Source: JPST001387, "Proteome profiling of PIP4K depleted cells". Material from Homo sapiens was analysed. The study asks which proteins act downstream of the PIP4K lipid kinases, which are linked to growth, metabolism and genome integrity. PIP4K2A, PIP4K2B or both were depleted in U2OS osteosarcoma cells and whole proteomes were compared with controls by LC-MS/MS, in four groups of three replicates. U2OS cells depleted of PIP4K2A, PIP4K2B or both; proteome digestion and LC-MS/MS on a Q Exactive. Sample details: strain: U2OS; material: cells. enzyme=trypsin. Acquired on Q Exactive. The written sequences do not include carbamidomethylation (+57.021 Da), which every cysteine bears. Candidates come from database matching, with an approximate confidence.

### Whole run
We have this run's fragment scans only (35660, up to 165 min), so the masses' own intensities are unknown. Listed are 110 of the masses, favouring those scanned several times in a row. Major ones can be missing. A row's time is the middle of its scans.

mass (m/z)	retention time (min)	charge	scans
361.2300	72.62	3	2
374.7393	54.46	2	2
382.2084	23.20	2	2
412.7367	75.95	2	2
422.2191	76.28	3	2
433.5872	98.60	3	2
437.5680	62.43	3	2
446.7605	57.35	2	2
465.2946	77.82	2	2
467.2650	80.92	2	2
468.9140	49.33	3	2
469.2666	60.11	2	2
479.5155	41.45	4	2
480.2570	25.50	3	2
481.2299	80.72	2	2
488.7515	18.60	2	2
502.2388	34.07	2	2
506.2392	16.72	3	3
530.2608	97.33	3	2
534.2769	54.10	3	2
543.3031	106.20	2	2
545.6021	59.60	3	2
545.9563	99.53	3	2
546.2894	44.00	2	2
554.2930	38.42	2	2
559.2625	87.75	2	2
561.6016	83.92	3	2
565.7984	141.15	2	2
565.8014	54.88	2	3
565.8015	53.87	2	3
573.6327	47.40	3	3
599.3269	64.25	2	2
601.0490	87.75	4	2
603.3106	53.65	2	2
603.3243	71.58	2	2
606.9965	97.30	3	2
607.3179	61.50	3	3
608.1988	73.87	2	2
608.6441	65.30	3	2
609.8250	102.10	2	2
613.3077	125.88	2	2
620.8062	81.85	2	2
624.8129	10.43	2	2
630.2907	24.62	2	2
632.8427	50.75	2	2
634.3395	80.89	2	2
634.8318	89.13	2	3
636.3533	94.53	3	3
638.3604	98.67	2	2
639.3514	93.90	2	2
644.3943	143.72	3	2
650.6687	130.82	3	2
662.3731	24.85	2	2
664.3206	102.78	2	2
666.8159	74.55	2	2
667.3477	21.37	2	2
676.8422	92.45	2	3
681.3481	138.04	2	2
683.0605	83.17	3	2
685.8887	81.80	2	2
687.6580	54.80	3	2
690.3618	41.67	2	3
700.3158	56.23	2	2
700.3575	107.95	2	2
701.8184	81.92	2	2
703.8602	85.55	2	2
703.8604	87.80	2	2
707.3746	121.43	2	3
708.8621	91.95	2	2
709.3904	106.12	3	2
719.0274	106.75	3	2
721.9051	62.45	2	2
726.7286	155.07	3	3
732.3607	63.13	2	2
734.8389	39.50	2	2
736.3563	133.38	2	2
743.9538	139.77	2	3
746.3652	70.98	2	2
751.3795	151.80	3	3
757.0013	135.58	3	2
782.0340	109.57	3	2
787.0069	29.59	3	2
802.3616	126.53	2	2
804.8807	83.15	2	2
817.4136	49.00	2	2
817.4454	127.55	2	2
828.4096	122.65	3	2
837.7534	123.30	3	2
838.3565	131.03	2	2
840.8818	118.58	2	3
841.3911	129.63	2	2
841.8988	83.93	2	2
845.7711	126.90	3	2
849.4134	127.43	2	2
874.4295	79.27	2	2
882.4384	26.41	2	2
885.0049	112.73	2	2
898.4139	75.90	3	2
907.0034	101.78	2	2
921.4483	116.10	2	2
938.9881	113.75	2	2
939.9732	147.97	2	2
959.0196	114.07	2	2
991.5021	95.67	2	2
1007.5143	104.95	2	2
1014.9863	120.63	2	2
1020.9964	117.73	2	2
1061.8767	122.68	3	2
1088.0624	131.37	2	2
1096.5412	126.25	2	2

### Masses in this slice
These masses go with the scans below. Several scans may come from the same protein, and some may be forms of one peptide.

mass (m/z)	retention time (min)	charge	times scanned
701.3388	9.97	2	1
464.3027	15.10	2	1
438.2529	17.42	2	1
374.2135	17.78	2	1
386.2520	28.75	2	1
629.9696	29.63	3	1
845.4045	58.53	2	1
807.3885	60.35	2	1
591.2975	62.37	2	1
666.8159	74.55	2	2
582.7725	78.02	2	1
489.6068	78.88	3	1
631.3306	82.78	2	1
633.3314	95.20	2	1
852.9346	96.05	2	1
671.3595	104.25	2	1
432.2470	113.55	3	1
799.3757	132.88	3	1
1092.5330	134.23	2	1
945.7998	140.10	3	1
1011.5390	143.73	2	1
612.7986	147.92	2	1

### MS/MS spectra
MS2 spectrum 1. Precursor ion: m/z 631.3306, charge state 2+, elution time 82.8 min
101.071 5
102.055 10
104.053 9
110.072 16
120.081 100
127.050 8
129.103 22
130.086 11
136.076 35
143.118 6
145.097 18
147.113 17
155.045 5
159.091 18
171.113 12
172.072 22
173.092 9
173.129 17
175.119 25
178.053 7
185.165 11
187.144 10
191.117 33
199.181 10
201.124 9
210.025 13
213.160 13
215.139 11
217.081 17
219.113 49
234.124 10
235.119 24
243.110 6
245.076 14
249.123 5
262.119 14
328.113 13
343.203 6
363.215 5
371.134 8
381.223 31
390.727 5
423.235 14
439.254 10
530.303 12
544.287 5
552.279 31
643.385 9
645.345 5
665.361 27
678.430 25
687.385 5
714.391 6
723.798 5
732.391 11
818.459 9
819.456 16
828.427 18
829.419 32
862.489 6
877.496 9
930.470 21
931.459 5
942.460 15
Matches:
#1 AFISSSTLNGHK: 0.90
Protein: Zinc finger protein 91 (ZNF91, Q05481)
Interpreted peaks: y1 147.11 | y9 930.47 | b2 219.11 | y1-H2O 129.10 | y1-NH3 130.09 | a2 191.12 | immonium H 110.07 | immonium F 120.08

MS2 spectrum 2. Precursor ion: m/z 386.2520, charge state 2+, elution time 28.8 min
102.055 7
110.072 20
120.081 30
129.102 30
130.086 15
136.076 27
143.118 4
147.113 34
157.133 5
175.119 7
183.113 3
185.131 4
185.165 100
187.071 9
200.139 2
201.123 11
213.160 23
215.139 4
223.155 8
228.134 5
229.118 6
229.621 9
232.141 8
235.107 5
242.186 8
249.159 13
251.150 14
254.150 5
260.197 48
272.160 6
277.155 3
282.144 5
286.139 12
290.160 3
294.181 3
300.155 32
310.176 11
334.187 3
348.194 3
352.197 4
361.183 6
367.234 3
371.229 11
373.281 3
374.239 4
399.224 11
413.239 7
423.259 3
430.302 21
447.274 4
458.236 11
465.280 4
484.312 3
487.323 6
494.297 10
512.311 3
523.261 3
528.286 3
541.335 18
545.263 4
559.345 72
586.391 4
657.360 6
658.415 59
Matches:
#1 IVEGILK: 0.99
Protein: Elongin-B (ELOB, Q15370)
Interpreted peaks: y1 147.11 | y2 260.20 | y3 373.28 | y4 430.30 | y5 559.35 | y6 658.42 | b2 213.16 | b4 399.22 | b5 512.31 | y1-H2O 129.10 | y1-NH3 130.09 | y2-H2O 242.19 | y5-H2O 541.34 | b5-H2O 494.30 | a2 185.17 | a4 371.23 | a5 484.31 | internal EG 187.07 | internal VE-CO 201.12 | internal VE 229.12 | internal EGI-H2O 282.14 | internal VEG 286.14 | internal EGI 300.16 | internal EGIL 413.24 | immonium E 102.06

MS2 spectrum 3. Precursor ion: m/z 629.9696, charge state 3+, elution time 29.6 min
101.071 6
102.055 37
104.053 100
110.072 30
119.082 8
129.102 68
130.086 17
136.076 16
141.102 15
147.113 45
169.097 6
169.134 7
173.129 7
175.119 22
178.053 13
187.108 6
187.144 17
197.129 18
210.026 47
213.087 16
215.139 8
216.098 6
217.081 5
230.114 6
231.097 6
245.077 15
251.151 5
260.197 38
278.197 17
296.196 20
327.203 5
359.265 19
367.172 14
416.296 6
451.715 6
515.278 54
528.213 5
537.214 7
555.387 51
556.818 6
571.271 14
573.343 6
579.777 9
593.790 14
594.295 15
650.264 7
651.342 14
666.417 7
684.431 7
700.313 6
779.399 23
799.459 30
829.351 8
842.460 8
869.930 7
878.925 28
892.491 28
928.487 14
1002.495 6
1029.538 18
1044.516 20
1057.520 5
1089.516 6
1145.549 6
Matches:
#1 MPTKEDEEEDEPVVIK: 0.99
Protein: Targeting protein for Xklp2 (TPX2, Q9ULW0)
Interpreted peaks: y1 147.11 | y2 260.20 | y3 359.27 | y5 555.39 | y5^2+ 278.20 | y6 684.43 | y7 799.46 | y10^2+ 593.79 | y15^2+ 878.93 | y1-H2O 129.10 | y1-NH3 130.09 | y6-H2O 666.42 | y15-H2O^2+ 869.93 | internal PVV 296.20 | internal PTK 327.20 | internal PTKED 571.27 | internal PTKEDE 700.31 | immonium E 102.06 | immonium M 104.05 | y10^2+ iso1 594.30

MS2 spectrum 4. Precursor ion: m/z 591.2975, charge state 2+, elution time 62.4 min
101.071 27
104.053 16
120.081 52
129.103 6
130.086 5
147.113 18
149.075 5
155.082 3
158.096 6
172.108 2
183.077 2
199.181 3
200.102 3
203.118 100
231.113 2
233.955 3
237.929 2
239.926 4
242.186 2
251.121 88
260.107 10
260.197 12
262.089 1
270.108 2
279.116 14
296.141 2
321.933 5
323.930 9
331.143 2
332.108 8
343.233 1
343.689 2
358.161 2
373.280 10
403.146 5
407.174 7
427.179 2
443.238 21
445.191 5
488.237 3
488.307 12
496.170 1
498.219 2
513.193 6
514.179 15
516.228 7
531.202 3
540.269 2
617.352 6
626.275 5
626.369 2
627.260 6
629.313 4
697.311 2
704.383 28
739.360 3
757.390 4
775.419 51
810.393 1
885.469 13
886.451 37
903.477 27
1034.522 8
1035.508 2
Matches:
#1 FMQASEDLLK: 0.99
Protein: a variant or close relative of Nucleoside diphosphate kinase B (NME2, P22392)
Interpreted peaks: y1 147.11 | y2 260.20 | y3 373.28 | y4 488.31 | y5 617.35 | y6 704.38 | y7 775.42 | y8 903.48 | y9 1034.52 | b2 279.12 | b3 407.17 | y1-H2O 129.10 | y1-NH3 130.09 | y2-H2O 242.19 | y6-H2O^2+ 343.69 | y8-H2O 885.47 | y8-NH3 886.45 | y8-H2O^2+ 443.24 | a2 251.12 | internal QA-CO 172.11 | internal QA 200.10 | internal MQ 260.11 | internal MQA 331.14 | internal SED 332.11 | internal EDL 358.16 | internal ASED 403.15 | internal SEDL 445.19 | immonium Q 101.07 | immonium M 104.05 | immonium F 120.08

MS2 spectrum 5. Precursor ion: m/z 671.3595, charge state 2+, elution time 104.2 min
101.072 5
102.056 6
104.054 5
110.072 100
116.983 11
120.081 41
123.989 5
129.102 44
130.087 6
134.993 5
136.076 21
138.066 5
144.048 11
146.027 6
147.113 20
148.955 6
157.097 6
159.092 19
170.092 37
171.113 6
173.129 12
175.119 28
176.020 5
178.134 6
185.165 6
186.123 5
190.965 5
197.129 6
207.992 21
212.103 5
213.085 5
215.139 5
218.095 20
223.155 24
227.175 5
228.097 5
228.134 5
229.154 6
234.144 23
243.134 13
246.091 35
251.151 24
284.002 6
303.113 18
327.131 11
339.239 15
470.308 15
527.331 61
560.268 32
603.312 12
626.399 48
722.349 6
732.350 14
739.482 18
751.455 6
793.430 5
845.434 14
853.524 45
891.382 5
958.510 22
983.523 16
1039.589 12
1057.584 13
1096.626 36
Matches:
#1 NMGWNLVGPVVR: 0.99
Protein: Glomulin (GLMN, Q92990)
Interpreted peaks: y1 175.12 | y4 470.31 | y5 527.33 | y6 626.40 | y7 739.48 | y8 853.52 | y10 1096.63 | b2 246.09 | b3 303.11 | a2 218.10 | immonium M 104.05 | immonium W 159.09

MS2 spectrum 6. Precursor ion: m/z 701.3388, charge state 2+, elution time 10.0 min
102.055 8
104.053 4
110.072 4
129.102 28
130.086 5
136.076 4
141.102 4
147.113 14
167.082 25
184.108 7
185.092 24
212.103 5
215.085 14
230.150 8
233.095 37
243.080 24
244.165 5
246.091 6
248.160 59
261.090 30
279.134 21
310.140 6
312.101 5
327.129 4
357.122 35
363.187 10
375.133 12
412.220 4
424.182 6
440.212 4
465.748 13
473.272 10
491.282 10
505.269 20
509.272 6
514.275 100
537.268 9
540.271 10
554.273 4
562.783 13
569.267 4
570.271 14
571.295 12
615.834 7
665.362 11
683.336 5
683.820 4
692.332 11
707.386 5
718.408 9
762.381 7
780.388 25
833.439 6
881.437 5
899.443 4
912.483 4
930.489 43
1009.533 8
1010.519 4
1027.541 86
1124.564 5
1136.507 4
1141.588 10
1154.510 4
Matches:
#1 EMNPPDNIKDTK: 0.99
Protein: Interleukin-18 (IL18, Q14116)
Interpreted peaks: y1 147.11 | y2 248.16 | y3 363.19 | y4 491.28 | y6 718.41 | y7 833.44 | y8 930.49 | y8^2+ 465.75 | y9 1027.54 | y9^2+ 514.28 | y10 1141.59 | y10^2+ 571.30 | b2 261.09 | b3 375.13 | b10 1154.51 | y1-H2O 129.10 | y1-NH3 130.09 | y2-H2O 230.15 | y4-H2O 473.27 | y8-H2O 912.48 | y9-H2O 1009.53 | y9-NH3 1010.52 | y9-H2O^2+ 505.27 | y10-NH3 1124.56 | y10-NH3^2+ 562.78 | b2-H2O 243.08 | b3-H2O 357.12 | b10-H2O 1136.51 | a1 102.06 | a2 233.10 | precursor-H2O^2+ 692.33 | internal NP-CO 184.11 | internal NP 212.10 | internal MN 246.09 | internal PPD 310.14 | internal PDN 327.13 | internal NPPD 424.18 | internal PDNI 440.21 | internal PPDNI 537.27 | internal PPDNIK 665.36 | internal PDNIKD 683.34 | immonium M 104.05

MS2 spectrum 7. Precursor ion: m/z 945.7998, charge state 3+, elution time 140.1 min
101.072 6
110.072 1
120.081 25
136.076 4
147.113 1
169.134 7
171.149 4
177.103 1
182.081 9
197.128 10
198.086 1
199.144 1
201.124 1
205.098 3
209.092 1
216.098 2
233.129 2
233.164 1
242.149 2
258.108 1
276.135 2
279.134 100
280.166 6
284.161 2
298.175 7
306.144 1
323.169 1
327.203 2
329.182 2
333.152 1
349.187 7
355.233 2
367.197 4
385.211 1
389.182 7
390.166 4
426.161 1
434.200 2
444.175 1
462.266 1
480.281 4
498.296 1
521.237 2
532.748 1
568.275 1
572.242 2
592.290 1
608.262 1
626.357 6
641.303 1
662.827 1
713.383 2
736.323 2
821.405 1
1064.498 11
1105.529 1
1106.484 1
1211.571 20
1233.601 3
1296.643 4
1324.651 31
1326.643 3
Matches:
#1 VVQELDHGGEFIPVTSLQSSTGFQPY: 0.90
Protein: Gasdermin-D (GSDMD, P57764)
Interpreted peaks: y1 182.08 | y2 279.13 | b2 199.14 | b3 327.20 | b10 1064.50 | b10^2+ 532.75 | b11 1211.57 | b12 1324.65 | b12^2+ 662.83 | y3-H2O 389.18 | y3-NH3 390.17 | a2 171.15 | internal PV-CO 169.13 | internal GF-CO 177.10 | internal PV 197.13 | internal QS-H2O 198.09 | internal VT 201.12 | internal GF 205.10 | internal QS 216.10 | internal LQ 242.15 | internal QE 258.11 | internal FQ 276.14 | internal PVT-H2O 280.17 | internal PVT 298.18 | internal TGF 306.14 | internal SLQ 329.18 | internal GFQ 333.15 | internal TGFQ 434.20 | immonium Q 101.07 | immonium H 110.07 | immonium F 120.08 | immonium Y 136.08

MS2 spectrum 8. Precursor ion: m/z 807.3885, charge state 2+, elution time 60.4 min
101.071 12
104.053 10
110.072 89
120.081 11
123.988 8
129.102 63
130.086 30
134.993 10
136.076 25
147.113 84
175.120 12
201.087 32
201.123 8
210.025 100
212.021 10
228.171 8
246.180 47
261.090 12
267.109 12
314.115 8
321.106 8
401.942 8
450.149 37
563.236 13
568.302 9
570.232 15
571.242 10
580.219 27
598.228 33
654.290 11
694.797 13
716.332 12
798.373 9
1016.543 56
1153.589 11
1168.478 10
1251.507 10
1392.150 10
Matches:
#1 EAMEHPYFYTVVK: 0.99
Protein: Casein kinase II subunit alpha (CSNK2A1, P68400) (or a close relative)
Interpreted peaks: y1 147.11 | y2 246.18 | y8 1016.54 | b2 201.09 | b5 598.23 | b9 1168.48 | y1-H2O 129.10 | y1-NH3 130.09 | y2-H2O 228.17 | y9-H2O^2+ 568.30 | b3-H2O 314.12 | b5-H2O 580.22 | b10-H2O 1251.51 | a5 570.23 | precursor-H2O^2+ 798.37 | internal TV 201.12 | internal ME 261.09 | internal EH 267.11 | immonium M 104.05 | immonium H 110.07 | immonium F 120.08 | immonium Y 136.08

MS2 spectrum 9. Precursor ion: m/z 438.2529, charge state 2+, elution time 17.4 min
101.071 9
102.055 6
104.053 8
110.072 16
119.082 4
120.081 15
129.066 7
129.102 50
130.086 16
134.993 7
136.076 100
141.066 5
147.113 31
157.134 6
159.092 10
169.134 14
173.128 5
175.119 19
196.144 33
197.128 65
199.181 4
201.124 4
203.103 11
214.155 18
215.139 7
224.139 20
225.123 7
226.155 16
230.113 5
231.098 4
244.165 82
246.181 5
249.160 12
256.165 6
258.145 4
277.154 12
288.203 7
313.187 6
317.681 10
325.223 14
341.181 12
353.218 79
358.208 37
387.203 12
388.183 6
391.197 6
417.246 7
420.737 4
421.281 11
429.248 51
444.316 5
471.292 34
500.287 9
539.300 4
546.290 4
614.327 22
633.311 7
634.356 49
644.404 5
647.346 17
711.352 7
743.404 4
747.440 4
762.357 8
Matches:
#1 QLYLNPK: 0.99
Protein: Condensin complex subunit 1 (NCAPD2, Q15021)
Interpreted peaks: y1 147.11 | y2 244.17 | y3 358.21 | y4 471.29 | y5 634.36 | y5^2+ 317.68 | y6 747.44 | y1-H2O 129.10 | y1-NH3 130.09 | y2-H2O 226.16 | y3-NH3 341.18 | b2-H2O 224.14 | b2-NH3 225.12 | b3-H2O 387.20 | b3-NH3 388.18 | b4-H2O 500.29 | b5-H2O 614.33 | a1 101.07 | a2 214.16 | precursor-H2O^2+ 429.25 | internal LY-CO 249.16 | internal LY 277.15 | internal YLN 391.20 | immonium Y 136.08

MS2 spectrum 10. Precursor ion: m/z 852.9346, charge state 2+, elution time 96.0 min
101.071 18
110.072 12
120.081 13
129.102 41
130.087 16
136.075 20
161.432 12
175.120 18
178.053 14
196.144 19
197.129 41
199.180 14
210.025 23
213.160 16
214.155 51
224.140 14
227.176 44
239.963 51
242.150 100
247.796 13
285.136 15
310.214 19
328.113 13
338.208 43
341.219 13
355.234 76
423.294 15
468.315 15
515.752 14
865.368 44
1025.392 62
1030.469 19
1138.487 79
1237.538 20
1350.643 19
Matches:
#1 QLILVLCSEENMQK: 0.90
Protein: Leucine-rich PPR motif-containing protein, mitochondrial (LRPPRC, P42704)
Interpreted peaks: y7 865.37 | y8 1025.39 | y9 1138.49 | y10 1237.54 | y11 1350.64 | b2 242.15 | b3 355.23 | b4 468.32 | y1-H2O 129.10 | y1-NH3 130.09 | b2-H2O 224.14 | b3-NH3 338.21 | a1 101.07 | a2 214.16 | internal LI-CO 199.18 | internal LV 213.16 | internal LI 227.18

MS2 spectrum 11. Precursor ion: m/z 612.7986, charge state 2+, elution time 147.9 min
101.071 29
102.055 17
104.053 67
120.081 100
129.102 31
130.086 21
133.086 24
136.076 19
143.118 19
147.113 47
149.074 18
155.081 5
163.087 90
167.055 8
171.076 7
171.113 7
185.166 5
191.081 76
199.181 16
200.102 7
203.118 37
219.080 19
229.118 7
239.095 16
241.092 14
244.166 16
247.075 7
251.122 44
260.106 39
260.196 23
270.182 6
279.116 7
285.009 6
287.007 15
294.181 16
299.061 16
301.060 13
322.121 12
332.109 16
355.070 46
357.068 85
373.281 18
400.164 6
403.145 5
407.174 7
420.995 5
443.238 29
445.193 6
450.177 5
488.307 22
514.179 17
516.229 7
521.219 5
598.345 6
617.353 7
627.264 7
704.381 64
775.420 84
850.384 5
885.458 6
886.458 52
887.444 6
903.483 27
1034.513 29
Relative to scan 4, this peptide measures about 43.00 Da heavier. Recurring here: that scan's y2, y3, y4, y5, y6, y7, y8 and y9. Moved by the same mass: that scan's b2 to 322.12, b3 to 450.18.
Matches:
#1 (+43.01)-FMQASEDLLK: 0.90
Protein: a variant or close relative of Nucleoside diphosphate kinase B (NME2, P22392)
Interpreted peaks: y1 147.11 | y2 260.20 | y3 373.28 | y4 488.31 | y5 617.35 | y6 704.38 | y7 775.42 | y8 903.48 | y9 1034.51 | b1 191.08 | b2 322.12 | b3 450.18 | b4 521.22 | y1-H2O 129.10 | y1-NH3 130.09 | y8-H2O 885.46 | y8-NH3 886.46 | y8-H2O^2+ 443.24 | a1 163.09 | internal QA 200.10 | internal DL 229.12 | internal MQ 260.11 | internal SED 332.11 | internal ASED 403.15 | internal SEDL 445.19 | immonium Q 101.07 | immonium E 102.06 | immonium M 104.05 | immonium F 120.08

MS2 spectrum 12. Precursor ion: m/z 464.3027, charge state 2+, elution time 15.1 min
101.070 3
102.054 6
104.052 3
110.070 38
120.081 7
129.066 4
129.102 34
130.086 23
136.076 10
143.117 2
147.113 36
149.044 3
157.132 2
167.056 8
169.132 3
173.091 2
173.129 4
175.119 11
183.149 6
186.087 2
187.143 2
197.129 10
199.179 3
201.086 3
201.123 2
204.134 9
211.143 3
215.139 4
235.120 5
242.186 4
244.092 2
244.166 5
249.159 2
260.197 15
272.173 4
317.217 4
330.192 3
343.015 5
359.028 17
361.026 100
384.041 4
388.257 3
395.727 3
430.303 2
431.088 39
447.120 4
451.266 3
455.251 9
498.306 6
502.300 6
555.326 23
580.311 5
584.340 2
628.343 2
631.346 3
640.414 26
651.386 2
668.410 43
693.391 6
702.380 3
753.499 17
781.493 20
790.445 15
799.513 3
Against scan 2, this peptide measures about 156.10 Da heavier. Recurring here: scan 2's y1, y2 and y4. Moved by the same mass: that scan's b4 to 555.33 (b5 here), b5 to 668.41 (b6 here).
Matches:
#1 RIVEGILK: 0.90
Protein: Elongin-B (ELOB, Q15370)
Interpreted peaks: y1 147.11 | y2 260.20 | y4 430.30 | b4 498.31 | b5 555.33 | b6 668.41 | b7 781.49 | y1-H2O 129.10 | y1-NH3 130.09 | y2-H2O 242.19 | b6-NH3 651.39 | a6 640.41 | a7 753.50 | immonium E 102.05

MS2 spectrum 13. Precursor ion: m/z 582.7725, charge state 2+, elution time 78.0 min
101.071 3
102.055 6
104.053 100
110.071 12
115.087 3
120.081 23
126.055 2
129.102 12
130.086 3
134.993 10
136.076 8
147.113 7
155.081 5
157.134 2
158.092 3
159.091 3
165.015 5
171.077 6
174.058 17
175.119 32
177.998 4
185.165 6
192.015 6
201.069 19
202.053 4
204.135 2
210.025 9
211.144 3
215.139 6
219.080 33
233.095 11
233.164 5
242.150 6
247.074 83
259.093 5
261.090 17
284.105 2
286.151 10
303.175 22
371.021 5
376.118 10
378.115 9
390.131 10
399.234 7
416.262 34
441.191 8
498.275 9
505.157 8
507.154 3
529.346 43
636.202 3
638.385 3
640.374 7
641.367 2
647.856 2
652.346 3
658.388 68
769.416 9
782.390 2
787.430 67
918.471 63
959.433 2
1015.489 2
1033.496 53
Matches:
#1 MDMEEIIQR: 0.99
Protein: Polyadenylate-binding protein-interacting protein 1 (PAIP1, Q9H074)
Interpreted peaks: y1 175.12 | y2 303.18 | y3 416.26 | y4 529.35 | y5 658.39 | y6 787.43 | y7 918.47 | y8 1033.50 | b2 247.07 | b3 378.12 | b4 507.15 | b5 636.20 | y1-NH3 158.09 | y2-NH3 286.15 | y3-NH3 399.23 | y5-H2O 640.37 | y5-NH3 641.37 | y6-H2O 769.42 | y8-H2O 1015.49 | a2 219.08 | internal ME-CO 233.10 | internal IQ 242.15 | internal EE 259.09 | internal ME 261.09 | internal DME 376.12 | internal MEE 390.13 | internal DMEE 505.16 | immonium Q 101.07 | immonium E 102.06 | immonium M 104.05

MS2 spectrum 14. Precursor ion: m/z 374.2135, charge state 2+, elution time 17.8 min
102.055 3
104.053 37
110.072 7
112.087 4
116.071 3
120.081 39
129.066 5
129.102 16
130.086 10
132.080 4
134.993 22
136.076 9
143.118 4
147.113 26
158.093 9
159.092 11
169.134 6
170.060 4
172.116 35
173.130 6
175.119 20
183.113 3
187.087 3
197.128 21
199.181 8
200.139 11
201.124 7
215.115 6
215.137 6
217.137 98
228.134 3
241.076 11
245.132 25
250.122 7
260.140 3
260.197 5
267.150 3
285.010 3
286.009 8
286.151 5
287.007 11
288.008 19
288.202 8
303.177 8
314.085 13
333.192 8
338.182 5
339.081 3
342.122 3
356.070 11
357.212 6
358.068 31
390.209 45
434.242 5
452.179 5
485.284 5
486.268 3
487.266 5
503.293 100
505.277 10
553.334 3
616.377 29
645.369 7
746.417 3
Matches:
#1 MLLSAGR: 0.99
Protein: WD repeat-containing protein 43 (WDR43, Q15061)
Interpreted peaks: y1 175.12 | y3 303.18 | y4 390.21 | y5 503.29 | y6 616.38 | b2 245.13 | y1-NH3 158.09 | y2-NH3 215.12 | y3-NH3 286.15 | y5-H2O 485.28 | y5-NH3 486.27 | a2 217.14 | internal AG 129.07 | internal LS-CO 173.13 | internal LS-H2O 183.11 | internal LS 201.12 | immonium M 104.05 | immonium R-NH3 112.09

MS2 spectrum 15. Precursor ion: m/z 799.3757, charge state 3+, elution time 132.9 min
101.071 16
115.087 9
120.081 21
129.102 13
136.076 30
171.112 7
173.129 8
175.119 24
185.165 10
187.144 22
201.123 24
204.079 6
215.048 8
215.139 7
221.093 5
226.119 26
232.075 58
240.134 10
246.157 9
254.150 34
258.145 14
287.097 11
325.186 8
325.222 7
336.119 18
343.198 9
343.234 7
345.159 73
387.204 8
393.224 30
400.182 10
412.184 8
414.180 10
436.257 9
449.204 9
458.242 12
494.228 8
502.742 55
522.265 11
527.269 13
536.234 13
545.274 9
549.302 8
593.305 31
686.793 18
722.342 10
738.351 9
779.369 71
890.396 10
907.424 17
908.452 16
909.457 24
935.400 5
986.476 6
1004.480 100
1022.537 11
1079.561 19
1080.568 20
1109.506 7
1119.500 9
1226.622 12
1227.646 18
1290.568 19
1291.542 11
Matches:
#1 ACLISLGYDIGNDPQGEAEFAR: 0.99
Protein: Alpha-actinin-1 (ACTN1, P12814)
Interpreted peaks: y1 175.12 | y2 246.16 | y3 393.22 | y4 522.27 | y5 593.31 | y6 722.34 | y7 779.37 | y8 907.42 | y9 1004.48 | y9^2+ 502.74 | y10 1119.50 | y12 1290.57 | b2 232.08 | b3 345.16 | b4 458.24 | b5 545.27 | y8-NH3 890.40 | y9-H2O 986.48 | y9-NH3^2+ 494.23 | b5-H2O 527.27 | a2 204.08 | internal LG 171.11 | internal IS-CO 173.13 | internal IS 201.12 | internal GY 221.09 | internal PQ 226.12 | internal SLG-H2O 240.13 | internal SLG 258.15 | internal GND 287.10 | internal GYD 336.12 | internal CLI 387.20 | internal DIGN 400.18 | internal PQGE 412.18 | internal LGYD 449.20 | immonium Q 101.07 | immonium F 120.08 | immonium Y 136.08

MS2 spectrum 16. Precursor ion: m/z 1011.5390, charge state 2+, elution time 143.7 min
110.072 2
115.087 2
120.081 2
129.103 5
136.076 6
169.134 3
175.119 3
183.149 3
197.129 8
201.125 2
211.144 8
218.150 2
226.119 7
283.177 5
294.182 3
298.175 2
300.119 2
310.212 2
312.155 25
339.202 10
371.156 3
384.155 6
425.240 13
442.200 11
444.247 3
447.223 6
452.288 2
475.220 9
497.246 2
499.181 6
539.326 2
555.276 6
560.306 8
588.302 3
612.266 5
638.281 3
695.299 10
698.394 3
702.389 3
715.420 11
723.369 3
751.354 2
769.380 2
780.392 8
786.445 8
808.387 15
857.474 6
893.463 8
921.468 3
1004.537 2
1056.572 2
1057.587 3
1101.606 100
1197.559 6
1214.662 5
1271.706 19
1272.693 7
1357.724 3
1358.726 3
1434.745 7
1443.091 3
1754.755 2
Matches:
#1 LPVDYYGIPFAAPTALASR: 0.99
Protein: Ubiquitin-associated protein 2 (UBAP2, Q5T6F2)
Interpreted peaks: y1 175.12 | y7 715.42 | y8 786.45 | y9 857.47 | y10 1004.54 | y11 1101.61 | y13 1271.71 | b2 211.14 | b3 310.21 | b4 425.24 | b5 588.30 | b6 751.35 | b7 808.39 | b8 921.47 | a2 183.15 | a5 560.31 | a6 723.37 | a7 780.39 | internal PV-CO 169.13 | internal PV 197.13 | internal PVD 312.16 | internal YYG 384.16 | internal PVDY 475.22 | internal DYYG 499.18 | internal PVDYY 638.28 | internal PVDYYG 695.30 | immonium F 120.08 | immonium Y 136.08

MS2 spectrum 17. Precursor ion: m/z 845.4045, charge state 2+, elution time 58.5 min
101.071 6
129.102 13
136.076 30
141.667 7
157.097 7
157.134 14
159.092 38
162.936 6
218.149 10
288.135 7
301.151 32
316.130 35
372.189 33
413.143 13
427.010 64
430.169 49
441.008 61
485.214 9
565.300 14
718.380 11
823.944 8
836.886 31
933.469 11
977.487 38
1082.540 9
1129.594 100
Matches:
#1 WENMPVSQSLQTNR: 0.90
Protein: Vacuolar protein-sorting-associated protein 36 (VPS36, Q86VN1)
Interpreted peaks: y6 718.38 | y8 933.47 | y10 1129.59 | y10^2+ 565.30 | b2 316.13 | b3 430.17 | b3-NH3 413.14 | a2 288.14 | precursor-NH3^2+ 836.89 | immonium Q 101.07 | immonium W 159.09

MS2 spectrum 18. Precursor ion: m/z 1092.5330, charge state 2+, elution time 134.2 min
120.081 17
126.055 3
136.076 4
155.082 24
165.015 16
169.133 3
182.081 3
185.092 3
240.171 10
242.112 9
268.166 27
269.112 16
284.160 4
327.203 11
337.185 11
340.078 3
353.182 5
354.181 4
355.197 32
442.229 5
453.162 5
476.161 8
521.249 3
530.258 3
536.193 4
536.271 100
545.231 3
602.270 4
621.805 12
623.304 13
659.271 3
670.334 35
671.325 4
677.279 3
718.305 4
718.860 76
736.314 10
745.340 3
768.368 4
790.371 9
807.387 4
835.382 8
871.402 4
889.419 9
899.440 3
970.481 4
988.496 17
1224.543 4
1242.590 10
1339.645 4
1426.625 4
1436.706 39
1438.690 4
Matches: unidentified

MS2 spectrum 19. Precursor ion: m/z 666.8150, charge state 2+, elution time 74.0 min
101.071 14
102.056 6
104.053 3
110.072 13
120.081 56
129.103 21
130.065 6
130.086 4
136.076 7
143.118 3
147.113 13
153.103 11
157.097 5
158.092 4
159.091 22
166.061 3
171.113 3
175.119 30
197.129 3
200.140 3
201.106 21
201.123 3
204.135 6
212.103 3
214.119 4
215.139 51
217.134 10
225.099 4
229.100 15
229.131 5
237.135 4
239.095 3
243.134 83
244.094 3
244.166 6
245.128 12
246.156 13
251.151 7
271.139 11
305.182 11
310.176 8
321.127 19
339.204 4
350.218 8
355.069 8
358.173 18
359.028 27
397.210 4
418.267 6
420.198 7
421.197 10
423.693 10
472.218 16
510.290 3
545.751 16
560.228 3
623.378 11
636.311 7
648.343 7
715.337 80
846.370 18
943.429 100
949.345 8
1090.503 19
Matches:
#1 IEFPMPNEEAR: 0.99
Protein: 26S proteasome regulatory subunit 6A (PSMC3, P17980)
Interpreted peaks: y1 175.12 | y2 246.16 | y6^2+ 358.17 | y7 846.37 | y7^2+ 423.69 | y8 943.43 | y8^2+ 472.22 | y9 1090.50 | y9^2+ 545.75 | b2 243.13 | y1-NH3 158.09 | y2-NH3 229.13 | a2 215.14 | internal PM-CO 201.11 | internal PN 212.10 | internal FP-CO 217.13 | internal PM 229.10 | internal NE 244.09 | internal FP 245.13 | immonium E 102.06 | immonium M 104.05 | immonium F 120.08

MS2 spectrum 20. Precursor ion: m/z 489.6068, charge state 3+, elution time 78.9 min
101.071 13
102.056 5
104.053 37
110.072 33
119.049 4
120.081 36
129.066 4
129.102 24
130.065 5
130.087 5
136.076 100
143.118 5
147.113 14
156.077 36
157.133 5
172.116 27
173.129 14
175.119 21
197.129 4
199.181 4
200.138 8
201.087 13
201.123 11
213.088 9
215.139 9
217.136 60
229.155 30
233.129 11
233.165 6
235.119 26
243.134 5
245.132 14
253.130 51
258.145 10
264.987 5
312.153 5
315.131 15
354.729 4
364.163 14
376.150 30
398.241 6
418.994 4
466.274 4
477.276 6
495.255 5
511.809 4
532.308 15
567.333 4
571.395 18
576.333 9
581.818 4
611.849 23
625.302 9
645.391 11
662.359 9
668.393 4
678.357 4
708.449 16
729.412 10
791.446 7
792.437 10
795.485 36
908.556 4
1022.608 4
Matches:
#1 MLAENISHGLLLR: 0.90
Protein: AMP deaminase 2 (AMPD2, Q01433)
Interpreted peaks: y1 175.12 | y5 571.40 | y6 708.45 | y6^2+ 354.73 | y7 795.49 | y7^2+ 398.24 | y8 908.56 | y9 1022.61 | y9^2+ 511.81 | y10^2+ 576.33 | y11^2+ 611.85 | y12^2+ 668.39 | b2 245.13 | y10-H2O^2+ 567.33 | a2 217.14 | internal AEN 315.13 | immonium E 102.06 | immonium M 104.05 | immonium H 110.07

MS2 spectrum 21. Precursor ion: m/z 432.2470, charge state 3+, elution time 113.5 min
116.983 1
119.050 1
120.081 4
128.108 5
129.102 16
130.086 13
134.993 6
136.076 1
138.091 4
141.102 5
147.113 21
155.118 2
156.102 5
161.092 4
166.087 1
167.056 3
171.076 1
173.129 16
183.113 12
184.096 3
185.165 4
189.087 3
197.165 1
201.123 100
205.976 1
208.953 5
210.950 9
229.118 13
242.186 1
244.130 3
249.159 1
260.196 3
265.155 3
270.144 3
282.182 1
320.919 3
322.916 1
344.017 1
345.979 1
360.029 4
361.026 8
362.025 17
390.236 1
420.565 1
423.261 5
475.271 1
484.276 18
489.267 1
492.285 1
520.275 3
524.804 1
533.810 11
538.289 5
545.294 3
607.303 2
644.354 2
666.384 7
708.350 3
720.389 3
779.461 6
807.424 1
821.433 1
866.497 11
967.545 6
Matches:
#1 DLVTSLKDYIK: 0.99
Protein: Prolyl 4-hydroxylase subunit alpha-1 (P4HA1, P13674)
Interpreted peaks: y1 147.11 | y2 260.20 | y3 423.26 | y4 538.29 | y5 666.38 | y6 779.46 | y6^2+ 390.24 | y7 866.50 | y8 967.55 | y8^2+ 484.28 | y9^2+ 533.81 | b2 229.12 | y1-H2O 129.10 | y1-NH3 130.09 | y2-H2O 242.19 | y4-H2O 520.28 | y8-H2O^2+ 475.27 | y9-H2O^2+ 524.80 | a2 201.12 | internal TS-CO 161.09 | internal TS-H2O 171.08 | internal TS 189.09 | internal KD 244.13 | immonium Y 136.08

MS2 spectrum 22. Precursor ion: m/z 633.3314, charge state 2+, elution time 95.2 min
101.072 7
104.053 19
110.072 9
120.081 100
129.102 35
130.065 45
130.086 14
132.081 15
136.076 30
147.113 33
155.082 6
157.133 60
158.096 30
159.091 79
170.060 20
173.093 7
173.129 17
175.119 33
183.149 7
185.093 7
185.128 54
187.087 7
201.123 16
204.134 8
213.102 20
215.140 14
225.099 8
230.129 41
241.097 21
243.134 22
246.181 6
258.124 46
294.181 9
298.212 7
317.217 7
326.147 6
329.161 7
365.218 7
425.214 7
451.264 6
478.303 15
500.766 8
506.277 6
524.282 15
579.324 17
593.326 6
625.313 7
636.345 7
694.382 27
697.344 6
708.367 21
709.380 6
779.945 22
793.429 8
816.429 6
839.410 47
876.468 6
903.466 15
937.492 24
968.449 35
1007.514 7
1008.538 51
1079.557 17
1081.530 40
Matches:
#1 WAAGSVTDLAFK: 0.99
Protein: Histone deacetylase 7 (HDAC7, Q8WUI4)
Interpreted peaks: y1 147.11 | y2 294.18 | y3 365.22 | y4 478.30 | y5 593.33 | y6 694.38 | y9 937.49 | y10 1008.54 | b2 258.12 | b3 329.16 | y1-H2O 129.10 | y1-NH3 130.09 | a2 230.13 | immonium F 120.08 | immonium W 159.09

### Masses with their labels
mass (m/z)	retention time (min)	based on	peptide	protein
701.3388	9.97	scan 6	EMNPPDNIKDTK	IL18
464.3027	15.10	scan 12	RIVEGILK	ELOB
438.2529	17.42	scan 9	QLYLNPK	NCAPD2
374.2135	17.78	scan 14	MLLSAGR	WDR43
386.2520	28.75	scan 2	IVEGILK	ELOB
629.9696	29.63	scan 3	MPTKEDEEEDEPVVIK	TPX2
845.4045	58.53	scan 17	WENMPVSQSLQTNR	VPS36
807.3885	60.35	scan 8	EAMEHPYFYTVVK	CSNK2A1 (or a close relative)
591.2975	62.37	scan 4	FMQASEDLLK	a variant or close relative of NME2
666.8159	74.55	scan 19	IEFPMPNEEAR	PSMC3
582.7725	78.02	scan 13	MDMEEIIQR	PAIP1
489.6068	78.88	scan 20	MLAENISHGLLLR	AMPD2
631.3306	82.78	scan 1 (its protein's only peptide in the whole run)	AFISSSTLNGHK	ZNF91 (rests on one peptide)
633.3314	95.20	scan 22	WAAGSVTDLAFK	HDAC7
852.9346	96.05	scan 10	QLILVLCSEENMQK	LRPPRC
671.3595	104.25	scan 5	NMGWNLVGPVVR	GLMN
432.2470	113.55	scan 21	DLVTSLKDYIK	P4HA1
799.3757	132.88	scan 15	ACLISLGYDIGNDPQGEAEFAR	ACTN1
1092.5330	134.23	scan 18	unlabelled	-
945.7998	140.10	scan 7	VVQELDHGGEFIPVTSLQSSTGFQPY	GSDMD
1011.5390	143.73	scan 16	LPVDYYGIPFAAPTALASR	UBAP2
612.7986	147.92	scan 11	(+43.01)-FMQASEDLLK	a variant or close relative of NME2

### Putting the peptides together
- Scans 2 and 12: 2 peptides of Elongin-B (ELOB, Q15370). These scans cover residues 29-36 of its 118 residues.